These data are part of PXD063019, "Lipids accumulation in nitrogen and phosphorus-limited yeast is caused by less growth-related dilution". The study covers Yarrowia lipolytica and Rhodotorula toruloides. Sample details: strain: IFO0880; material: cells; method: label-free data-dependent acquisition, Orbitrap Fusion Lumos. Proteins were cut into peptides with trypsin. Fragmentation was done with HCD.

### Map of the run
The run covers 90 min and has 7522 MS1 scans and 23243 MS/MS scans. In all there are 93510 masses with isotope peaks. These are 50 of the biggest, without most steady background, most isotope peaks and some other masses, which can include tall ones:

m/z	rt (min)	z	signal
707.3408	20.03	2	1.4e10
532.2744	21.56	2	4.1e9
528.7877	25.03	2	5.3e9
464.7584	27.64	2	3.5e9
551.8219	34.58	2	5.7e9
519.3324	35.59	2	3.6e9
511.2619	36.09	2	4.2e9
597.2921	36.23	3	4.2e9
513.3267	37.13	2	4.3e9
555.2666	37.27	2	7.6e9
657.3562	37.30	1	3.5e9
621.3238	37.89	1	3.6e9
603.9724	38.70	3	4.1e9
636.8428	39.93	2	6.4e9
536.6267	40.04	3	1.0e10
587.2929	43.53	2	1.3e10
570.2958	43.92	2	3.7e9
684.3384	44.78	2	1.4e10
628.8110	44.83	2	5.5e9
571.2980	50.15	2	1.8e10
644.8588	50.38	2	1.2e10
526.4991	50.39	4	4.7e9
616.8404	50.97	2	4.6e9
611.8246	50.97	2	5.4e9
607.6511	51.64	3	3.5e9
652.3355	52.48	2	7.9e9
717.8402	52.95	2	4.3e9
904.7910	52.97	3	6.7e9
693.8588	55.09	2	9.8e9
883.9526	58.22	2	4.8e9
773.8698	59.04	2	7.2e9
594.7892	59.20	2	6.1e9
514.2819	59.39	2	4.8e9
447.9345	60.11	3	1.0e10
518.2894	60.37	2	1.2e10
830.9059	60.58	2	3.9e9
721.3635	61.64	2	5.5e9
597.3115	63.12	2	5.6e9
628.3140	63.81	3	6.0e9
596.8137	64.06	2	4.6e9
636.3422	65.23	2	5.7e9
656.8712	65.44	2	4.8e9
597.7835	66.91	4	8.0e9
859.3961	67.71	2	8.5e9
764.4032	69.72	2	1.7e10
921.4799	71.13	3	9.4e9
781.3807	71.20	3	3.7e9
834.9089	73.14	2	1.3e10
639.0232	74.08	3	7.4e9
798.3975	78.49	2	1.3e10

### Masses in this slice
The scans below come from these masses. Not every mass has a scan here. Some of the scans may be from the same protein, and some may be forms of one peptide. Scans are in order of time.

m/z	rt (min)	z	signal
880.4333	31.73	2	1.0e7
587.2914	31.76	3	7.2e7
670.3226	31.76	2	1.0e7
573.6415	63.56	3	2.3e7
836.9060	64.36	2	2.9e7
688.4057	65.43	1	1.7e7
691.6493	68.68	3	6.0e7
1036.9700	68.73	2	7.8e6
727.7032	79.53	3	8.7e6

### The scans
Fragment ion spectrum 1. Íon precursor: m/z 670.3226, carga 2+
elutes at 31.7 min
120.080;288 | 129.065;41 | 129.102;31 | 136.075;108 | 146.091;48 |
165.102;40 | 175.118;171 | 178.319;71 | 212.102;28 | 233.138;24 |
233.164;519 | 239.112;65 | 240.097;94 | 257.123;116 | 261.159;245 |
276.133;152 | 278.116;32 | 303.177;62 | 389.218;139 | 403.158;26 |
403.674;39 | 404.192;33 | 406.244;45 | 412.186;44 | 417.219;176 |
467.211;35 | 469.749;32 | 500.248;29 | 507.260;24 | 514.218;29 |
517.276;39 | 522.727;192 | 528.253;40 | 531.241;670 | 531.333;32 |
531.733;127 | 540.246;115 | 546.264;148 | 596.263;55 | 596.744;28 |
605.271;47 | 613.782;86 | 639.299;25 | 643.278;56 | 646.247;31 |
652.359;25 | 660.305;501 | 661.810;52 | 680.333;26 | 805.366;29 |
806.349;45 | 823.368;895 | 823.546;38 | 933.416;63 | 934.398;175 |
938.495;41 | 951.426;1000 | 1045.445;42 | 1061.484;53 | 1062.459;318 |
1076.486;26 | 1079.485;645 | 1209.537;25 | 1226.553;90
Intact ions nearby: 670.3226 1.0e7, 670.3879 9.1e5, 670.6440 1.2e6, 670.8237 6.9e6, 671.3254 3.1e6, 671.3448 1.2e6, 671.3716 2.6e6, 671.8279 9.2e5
Top candidate: LFQQYNENQR (very high, 99%)
Source protein: Mitochondrial DNA polymerase catalytic subunit (FGENESH: predicted gene_3.248, A0A0K3CFF8)
Assignments:
ion	m/z
y7	951.426
y6	823.368
y8-H2O^2+	531.241
y8	1079.485
a2	233.164
y5	660.305
y8-NH3	1062.459
imm. F	120.080
b2	261.159
y3	417.219
y7-NH3	934.398
y1	175.118
int FQ	276.133
y4	546.264
b3	389.218
y8-NH3^2+	531.733
int QQ	257.123
y8^2+	540.246
imm. Y	136.075
y9	1226.553
y9^2+	613.782
y7-H2O	933.416
y2	303.177
y5-NH3	643.278
y8-H2O	1061.484
parent-NH3^2+	661.810
y9-NH3^2+	605.271
y6-NH3	806.349
y6^2+	412.186
y4-H2O	528.253
y6-NH3^2+	403.674
b4	517.276
y7-H2O^2+	467.211
int FQQ	404.192
int YN	278.116
b4-NH3	500.248
b5	680.333
y9-NH3	1209.537

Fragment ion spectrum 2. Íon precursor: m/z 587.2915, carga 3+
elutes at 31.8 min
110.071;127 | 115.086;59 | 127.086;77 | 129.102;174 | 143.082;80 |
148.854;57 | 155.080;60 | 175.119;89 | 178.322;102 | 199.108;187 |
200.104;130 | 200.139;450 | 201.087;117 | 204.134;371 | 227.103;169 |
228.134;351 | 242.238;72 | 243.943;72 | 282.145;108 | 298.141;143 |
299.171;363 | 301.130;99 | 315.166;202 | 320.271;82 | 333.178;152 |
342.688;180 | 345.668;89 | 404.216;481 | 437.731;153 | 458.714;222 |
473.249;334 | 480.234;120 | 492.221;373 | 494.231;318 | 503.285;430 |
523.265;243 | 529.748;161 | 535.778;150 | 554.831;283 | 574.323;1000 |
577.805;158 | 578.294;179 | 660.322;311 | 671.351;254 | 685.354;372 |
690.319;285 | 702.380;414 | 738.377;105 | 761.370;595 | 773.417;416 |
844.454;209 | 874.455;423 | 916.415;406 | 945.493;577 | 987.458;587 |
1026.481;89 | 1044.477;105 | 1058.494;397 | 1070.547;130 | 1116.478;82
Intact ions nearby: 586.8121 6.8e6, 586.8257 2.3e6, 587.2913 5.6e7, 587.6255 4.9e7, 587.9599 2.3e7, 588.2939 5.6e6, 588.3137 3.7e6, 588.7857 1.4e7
Top candidate: GPEAHPTPEAAQAVAEGK (very high, 99%)
Source protein: Peptide alpha-N-acetyltransferase Nat2 (Rt10032_c04g1976, A0A511KC73)
Assignments:
ion	m/z
y6	574.323
b10	987.458
y4	404.216
y5	503.285
y8	773.417
y7	702.380
b9	916.415
b11	1058.494
b5	492.221
y7-NH3	685.354
y2	204.134
int QAV	299.171
b10^2+	494.231
b7	690.319
b9^2+	458.714
y9	844.454
y3-H2O	315.166
int PT	199.108
y7-H2O^2+	342.688
y1-H2O	129.102
int PE	227.103
b11^2+	529.748
y3	333.178
y11^2+	535.778
int PEA	298.141
int AQ	200.104
y11	1070.547
imm. H	110.071
int EA	201.087
b7^2+	345.668
int AA	143.082
a2	127.086
b2	155.080
int AA-CO	115.086

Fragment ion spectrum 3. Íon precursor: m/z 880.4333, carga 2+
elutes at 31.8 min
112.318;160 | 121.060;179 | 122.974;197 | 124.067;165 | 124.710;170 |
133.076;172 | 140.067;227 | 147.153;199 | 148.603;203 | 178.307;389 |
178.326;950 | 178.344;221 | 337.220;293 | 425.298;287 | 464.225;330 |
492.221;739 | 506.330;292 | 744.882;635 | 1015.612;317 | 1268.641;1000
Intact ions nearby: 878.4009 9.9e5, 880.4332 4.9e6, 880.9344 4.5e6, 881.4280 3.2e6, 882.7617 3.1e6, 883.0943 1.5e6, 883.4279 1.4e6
Top candidate: GPEAHPTPEAAQAVAEGK (low, 60%); anything else (low, 40%)
Source protein: Peptide alpha-N-acetyltransferase Nat2 (Rt10032_c04g1976, A0A511KC73), if the peptide is right
Assignments:
ion	m/z
y13	1268.641
b5	492.221
a5	464.225

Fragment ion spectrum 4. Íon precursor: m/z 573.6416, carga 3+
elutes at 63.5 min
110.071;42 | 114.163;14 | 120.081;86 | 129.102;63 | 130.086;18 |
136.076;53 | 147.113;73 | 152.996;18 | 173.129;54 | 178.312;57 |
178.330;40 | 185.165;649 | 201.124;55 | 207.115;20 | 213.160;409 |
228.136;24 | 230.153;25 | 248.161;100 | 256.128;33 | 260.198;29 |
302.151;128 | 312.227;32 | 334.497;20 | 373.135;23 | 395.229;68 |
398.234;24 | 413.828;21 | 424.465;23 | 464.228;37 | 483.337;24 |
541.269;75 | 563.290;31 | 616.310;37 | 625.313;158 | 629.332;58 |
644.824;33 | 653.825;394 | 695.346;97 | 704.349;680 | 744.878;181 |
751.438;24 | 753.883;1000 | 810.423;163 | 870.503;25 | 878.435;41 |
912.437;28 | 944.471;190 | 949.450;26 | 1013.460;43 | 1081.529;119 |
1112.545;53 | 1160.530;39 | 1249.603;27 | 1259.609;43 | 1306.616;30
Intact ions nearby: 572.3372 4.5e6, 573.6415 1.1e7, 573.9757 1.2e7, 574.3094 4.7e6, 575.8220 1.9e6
Top candidate: VLVTGPAHSLDAYFTK (very high, 99%)
Source protein: Protein similar to CwfJ C-terminus 1-domain containing protein (AAT19DRAFT_15416, A0A2T0A774)
Assignments:
ion	m/z
y14^2+	753.883
y13^2+	704.349
a2	185.165
b2	213.160
y12^2+	653.825
y8	944.471
y14-H2O^2+	744.878
y15^2+	810.423
y11^2+	625.313
y9	1081.529
y2	248.161
y13-H2O^2+	695.346
imm. F	120.081
y9^2+	541.269
y1	147.113
y3	395.229
y1-H2O	129.102
y5	629.332
int VT	201.124
int VT-CO	173.129
imm. Y	136.076
imm. H	110.071
y11-H2O^2+	616.310
y8-NH3^2+	464.228
y12-H2O^2+	644.824
int TGP	256.128
b3	312.227
y1-NH3	130.086

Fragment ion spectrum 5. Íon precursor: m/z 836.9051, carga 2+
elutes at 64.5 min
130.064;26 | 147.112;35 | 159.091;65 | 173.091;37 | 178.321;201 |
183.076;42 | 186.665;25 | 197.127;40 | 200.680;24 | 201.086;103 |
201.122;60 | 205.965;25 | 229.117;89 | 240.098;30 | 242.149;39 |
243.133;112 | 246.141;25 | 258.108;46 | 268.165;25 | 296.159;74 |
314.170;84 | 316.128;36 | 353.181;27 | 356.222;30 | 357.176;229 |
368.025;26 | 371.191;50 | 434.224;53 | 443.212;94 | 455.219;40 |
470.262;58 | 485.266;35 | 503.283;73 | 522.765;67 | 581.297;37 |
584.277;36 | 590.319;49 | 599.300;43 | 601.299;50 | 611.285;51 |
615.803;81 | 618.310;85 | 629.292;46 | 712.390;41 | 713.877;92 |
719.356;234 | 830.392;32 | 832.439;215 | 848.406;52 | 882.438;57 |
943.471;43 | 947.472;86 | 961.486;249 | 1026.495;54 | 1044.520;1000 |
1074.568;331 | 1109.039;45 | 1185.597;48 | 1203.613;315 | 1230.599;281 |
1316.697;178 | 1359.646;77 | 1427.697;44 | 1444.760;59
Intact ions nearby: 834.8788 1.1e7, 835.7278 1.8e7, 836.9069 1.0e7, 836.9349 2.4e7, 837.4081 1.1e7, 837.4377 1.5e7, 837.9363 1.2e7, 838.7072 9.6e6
Top candidate: EALEWPVEEGVSAEK (very high, 99%)
Source protein: Protein similar to CwfJ C-terminus 1-domain containing protein (AAT19DRAFT_15416, A0A2T0A774)
Assignments:
ion	m/z
y10	1044.520
y11	1230.599
y7	719.356
int LE	243.133
b2	201.086
b4	443.212
y9	947.472
b3	314.170
y11^2+	615.803
y12	1359.646
b3-H2O	296.159
y10^2+	522.765
imm. W	159.091
y10-H2O	1026.495
y4	434.224
y8	848.406
b5-H2O	611.285
a5	601.299
y6	590.319
b5	629.292
b2-H2O	183.076
int PV	197.127
a2	173.091
int EW	316.128
y1	147.112
y8-H2O	830.392
Likely also present: VEQLELELTDEQVK, charge 2, m/z 836.93; its peaks: b2 229.117, b3 357.176, b4 470.262, y4 503.283, b5 599.300, y5 618.310, b6 712.390, y7 832.439, y8 961.486, y9 1074.568, y10 1203.613, y11 1316.697, b12 1427.697, y12 1444.760

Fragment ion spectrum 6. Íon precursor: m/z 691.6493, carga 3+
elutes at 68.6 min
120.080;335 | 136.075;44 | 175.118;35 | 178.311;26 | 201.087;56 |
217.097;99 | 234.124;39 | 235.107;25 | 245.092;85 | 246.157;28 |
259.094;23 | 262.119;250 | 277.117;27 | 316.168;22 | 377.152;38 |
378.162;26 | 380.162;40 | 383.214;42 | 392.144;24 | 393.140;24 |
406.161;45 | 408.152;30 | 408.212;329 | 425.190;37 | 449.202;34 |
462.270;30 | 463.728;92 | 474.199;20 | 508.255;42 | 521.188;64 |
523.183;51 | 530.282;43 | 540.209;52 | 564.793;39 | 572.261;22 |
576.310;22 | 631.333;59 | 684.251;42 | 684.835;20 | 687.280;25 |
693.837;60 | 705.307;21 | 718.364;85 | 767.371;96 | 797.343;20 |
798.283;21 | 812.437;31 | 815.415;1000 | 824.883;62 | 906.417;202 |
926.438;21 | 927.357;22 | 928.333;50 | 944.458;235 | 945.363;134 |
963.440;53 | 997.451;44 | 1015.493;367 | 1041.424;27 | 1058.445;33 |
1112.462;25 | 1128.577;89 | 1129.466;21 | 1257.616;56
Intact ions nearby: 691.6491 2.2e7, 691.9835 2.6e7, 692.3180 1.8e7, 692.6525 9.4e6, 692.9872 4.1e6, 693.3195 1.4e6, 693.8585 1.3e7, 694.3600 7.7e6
Top candidate: FNYDFEEIAEPSTFHAR (very high, 99%)
Source protein: Protein similar to CwfJ C-terminus 1-domain containing protein (AAT19DRAFT_15416, A0A2T0A774)
Assignments:
ion	m/z
y7	815.415
y9	1015.493
imm. F	120.080
y7^2+	408.212
b2	262.119
y8	944.458
y15^2+	906.417
b7	945.363
y13^2+	767.371
y8-H2O^2+	463.728
y10	1128.577
b2-NH3	245.092
y6	718.364
int DFEE	521.188
y14^2+	824.883
y12^2+	693.837
y5	631.333
int AE	201.087
y11	1257.616
y16^2+	963.440
b4	540.209
b4-NH3	523.183
b7-NH3	928.333
int FEE	406.161
imm. Y	136.075
y4	530.282
y9^2+	508.255
y3	383.214
y10^2+	564.793
a2	234.124
y1	175.118
b8	1058.445
b3-NH3	408.152
y2	246.157
int FE	277.117
b8-NH3	1041.424
b9-NH3	1112.462
b5	687.280
int NYD	393.140
int DFE	392.144
int EE	259.094
b7-H2O	927.357
y5^2+	316.168
y8-H2O	926.438
y12-H2O^2+	684.835

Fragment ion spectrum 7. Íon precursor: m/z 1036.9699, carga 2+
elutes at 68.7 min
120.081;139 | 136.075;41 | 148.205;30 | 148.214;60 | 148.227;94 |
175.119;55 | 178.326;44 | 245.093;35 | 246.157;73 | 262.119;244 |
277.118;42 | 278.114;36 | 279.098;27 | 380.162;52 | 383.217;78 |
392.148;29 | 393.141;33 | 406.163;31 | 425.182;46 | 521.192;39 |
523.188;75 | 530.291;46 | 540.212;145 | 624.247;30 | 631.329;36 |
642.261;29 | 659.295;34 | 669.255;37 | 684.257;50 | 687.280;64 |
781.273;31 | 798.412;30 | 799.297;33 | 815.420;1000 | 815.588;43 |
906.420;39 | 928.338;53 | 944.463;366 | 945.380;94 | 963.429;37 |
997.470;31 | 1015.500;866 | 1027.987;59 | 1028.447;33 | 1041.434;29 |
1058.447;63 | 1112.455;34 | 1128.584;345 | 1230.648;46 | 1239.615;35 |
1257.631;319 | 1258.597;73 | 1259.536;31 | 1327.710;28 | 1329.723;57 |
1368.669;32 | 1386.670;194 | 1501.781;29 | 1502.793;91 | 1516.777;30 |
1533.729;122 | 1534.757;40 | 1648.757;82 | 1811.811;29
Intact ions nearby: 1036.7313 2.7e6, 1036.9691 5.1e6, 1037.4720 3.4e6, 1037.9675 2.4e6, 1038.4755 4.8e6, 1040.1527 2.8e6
The same neutral mass as scan 6, at another charge and at about the same time. Shared peaks include that scan's y5, y7, y8, y9, y10, y11, y15^2+ and y16^2+.
Top candidate: FNYDFEEIAEPSTFHAR (very high, 99%)
Source protein: Protein similar to CwfJ C-terminus 1-domain containing protein (AAT19DRAFT_15416, A0A2T0A774)
Assignments:
ion	m/z
y7	815.420
y9	1015.500
y8	944.463
y10	1128.584
y11	1257.631
b2	262.119
y12	1386.670
b4	540.212
imm. F	120.081
y13	1533.729
b7	945.380
y14	1648.757
y3	383.217
b4-NH3	523.188
y2	246.157
b5	687.280
b8	1058.447
y1	175.119
b7-NH3	928.338
b3	425.182
y4	530.291
int FE	277.118
imm. Y	136.075
int DFEE	521.192
y15^2+	906.420
y16^2+	963.429
int NY	278.114
y5	631.329
y11-H2O	1239.615
b2-NH3	245.093
b9-NH3	1112.455
parent-NH3^2+	1028.447
int NYD	393.141
b6-NH3	799.297
y12-H2O	1368.669
int FEE	406.163
b8-NH3	1041.434
y15	1811.811
int DFE	392.148
int YD	279.098

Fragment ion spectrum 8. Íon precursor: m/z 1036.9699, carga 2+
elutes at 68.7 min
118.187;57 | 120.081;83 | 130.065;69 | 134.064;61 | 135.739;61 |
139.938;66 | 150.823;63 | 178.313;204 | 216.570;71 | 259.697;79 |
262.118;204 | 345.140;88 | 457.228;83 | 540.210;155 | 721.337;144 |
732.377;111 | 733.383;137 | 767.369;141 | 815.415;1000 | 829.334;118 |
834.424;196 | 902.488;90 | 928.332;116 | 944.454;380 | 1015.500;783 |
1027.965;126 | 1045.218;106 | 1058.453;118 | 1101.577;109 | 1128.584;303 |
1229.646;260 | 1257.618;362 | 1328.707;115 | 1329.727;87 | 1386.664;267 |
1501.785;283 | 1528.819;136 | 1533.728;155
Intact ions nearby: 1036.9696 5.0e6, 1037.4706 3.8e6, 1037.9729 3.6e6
The same precursor as scan 7 and at about the same time. Recurring here: scan 7's b8, y7, y8, y9, y10, y11, y12 and y13.
Top candidate: FNYDFEEIAEPSTFHAR (very high, 99%)
Source protein: Protein similar to CwfJ C-terminus 1-domain containing protein (AAT19DRAFT_15416, A0A2T0A774)
Assignments:
ion	m/z
y7	815.415
y9	1015.500
y8	944.454
y11	1257.618
y10	1128.584
y12	1386.664
b2	262.118
b4	540.210
y13	1533.728
y13^2+	767.369
parent-H2O^2+	1027.965
b8	1058.453
b7-NH3	928.332
imm. F	120.081

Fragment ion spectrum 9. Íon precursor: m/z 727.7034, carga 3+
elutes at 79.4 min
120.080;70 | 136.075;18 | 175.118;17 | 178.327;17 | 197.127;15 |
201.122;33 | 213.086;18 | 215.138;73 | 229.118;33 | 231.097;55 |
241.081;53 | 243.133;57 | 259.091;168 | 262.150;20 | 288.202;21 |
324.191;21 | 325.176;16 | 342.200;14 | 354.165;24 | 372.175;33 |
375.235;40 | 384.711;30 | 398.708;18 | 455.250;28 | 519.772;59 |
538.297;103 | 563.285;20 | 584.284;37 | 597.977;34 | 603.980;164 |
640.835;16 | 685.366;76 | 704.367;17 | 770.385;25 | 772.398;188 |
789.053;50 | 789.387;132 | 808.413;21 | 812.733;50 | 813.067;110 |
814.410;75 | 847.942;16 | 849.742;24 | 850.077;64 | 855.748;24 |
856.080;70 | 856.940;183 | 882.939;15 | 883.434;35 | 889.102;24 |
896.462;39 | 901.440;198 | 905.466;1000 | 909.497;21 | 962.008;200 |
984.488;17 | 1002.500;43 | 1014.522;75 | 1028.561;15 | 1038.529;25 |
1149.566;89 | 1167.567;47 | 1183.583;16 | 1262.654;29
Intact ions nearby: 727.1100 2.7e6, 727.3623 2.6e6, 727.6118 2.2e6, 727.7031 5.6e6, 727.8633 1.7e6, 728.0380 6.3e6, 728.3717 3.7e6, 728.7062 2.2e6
Top candidate: EELPPRPNSFLESFYLSR (very high, 99%)
Source protein: RHTO0S17e01354g1_1 (RHTO0S_17e01354g, A0A061BEC1)
Assignments:
ion	m/z
y15^2+	905.466
y16^2+	962.008
y7	901.440
y6	772.398
y14^2+	856.940
b2	259.091
y15^3+	603.980
y4	538.297
b10-H2O	1149.566
y5	685.366
y8	1014.522
int EL-CO	215.138
imm. F	120.080
int EL	243.133
a2	231.097
b2-H2O	241.081
b10	1167.567
b9-H2O	1002.500
y3	375.235
y15-H2O^2+	896.462
y7-H2O	883.434
int LS	201.122
b3	372.175
b11-H2O	1262.654
b3-H2O	354.165
y13^2+	808.413
y2	262.150
imm. Y	136.075
b6-H2O	704.367
y1	175.118
b11^2+	640.835
y14-H2O^2+	847.942

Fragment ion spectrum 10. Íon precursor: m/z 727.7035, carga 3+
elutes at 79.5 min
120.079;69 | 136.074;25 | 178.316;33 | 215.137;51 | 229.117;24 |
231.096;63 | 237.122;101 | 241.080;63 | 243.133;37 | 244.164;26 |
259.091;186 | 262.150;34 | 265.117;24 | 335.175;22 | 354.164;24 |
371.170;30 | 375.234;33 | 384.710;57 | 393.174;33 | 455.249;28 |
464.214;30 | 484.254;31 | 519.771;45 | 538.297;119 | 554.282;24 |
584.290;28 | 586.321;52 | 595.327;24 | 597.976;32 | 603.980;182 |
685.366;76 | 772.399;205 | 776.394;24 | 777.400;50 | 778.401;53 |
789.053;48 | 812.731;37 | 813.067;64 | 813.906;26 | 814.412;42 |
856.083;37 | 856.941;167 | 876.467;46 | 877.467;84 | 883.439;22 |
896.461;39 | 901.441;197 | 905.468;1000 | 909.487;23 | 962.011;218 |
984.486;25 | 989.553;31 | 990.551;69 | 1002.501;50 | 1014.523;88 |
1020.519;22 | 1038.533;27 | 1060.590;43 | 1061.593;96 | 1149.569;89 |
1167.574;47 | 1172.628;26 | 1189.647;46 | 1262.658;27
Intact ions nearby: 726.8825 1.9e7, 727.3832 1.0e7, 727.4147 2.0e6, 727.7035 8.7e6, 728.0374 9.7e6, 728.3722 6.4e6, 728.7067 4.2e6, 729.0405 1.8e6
The same precursor as scan 9 and at about the same time. Shared peaks include scan 9's y5, y6, y7, y8, y14^2+, y15^2+, y15^3+ and y16^2+.
Top candidate: EELPPRPNSFLESFYLSR (very high, 99%)
Source protein: RHTO0S17e01354g1_1 (RHTO0S_17e01354g, A0A061BEC1)
Assignments:
ion	m/z
y15^2+	905.468
y16^2+	962.011
y6	772.399
y7	901.441
b2	259.091
y15^3+	603.980
y14^2+	856.941
y4	538.297
b10-H2O	1149.569
y8	1014.523
y5	685.366
imm. F	120.079
a2	231.096
b2-H2O	241.080
int EL-CO	215.137
b9-H2O	1002.501
b10	1167.574
y15-H2O^2+	896.461
int EL	243.133
y2	262.150
y3	375.234
b10^2+	584.290
b11-H2O	1262.658
imm. Y	136.074
b3-H2O	354.164
b9	1020.519
y7-H2O	883.439

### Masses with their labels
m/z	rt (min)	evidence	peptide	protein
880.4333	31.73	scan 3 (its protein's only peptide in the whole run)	GPEAHPTPEAAQAVAEGK (uncertain)	Peptide alpha-N-acetyltransferase Nat2 (A0A511KC73), if the peptide is right (rests on one peptide)
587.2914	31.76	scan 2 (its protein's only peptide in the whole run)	GPEAHPTPEAAQAVAEGK	Peptide alpha-N-acetyltransferase Nat2 (A0A511KC73) (rests on one peptide)
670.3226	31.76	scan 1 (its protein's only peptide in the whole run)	LFQQYNENQR	Mitochondrial DNA polymerase catalytic subunit (A0A0K3CFF8) (rests on one peptide)
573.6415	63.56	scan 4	VLVTGPAHSLDAYFTK	Protein similar to CwfJ C-terminus 1-domain containing protein (A0A2T0A774)
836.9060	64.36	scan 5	EALEWPVEEGVSAEK	Protein similar to CwfJ C-terminus 1-domain containing protein (A0A2T0A774)
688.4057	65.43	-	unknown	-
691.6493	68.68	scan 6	FNYDFEEIAEPSTFHAR	Protein similar to CwfJ C-terminus 1-domain containing protein (A0A2T0A774)
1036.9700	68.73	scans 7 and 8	FNYDFEEIAEPSTFHAR	Protein similar to CwfJ C-terminus 1-domain containing protein (A0A2T0A774)
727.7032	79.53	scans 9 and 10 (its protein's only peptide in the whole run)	EELPPRPNSFLESFYLSR	RHTO0S17e01354g1_1 (A0A061BEC1) (rests on one peptide)

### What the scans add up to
- Scans 4, 5, 6, 7 and 8: 3 peptides of Protein similar to CwfJ C-terminus 1-domain containing protein (AAT19DRAFT_15416, A0A2T0A774). These scans cover residues 6-21, 187-201 and 528-544 of its 625 residues.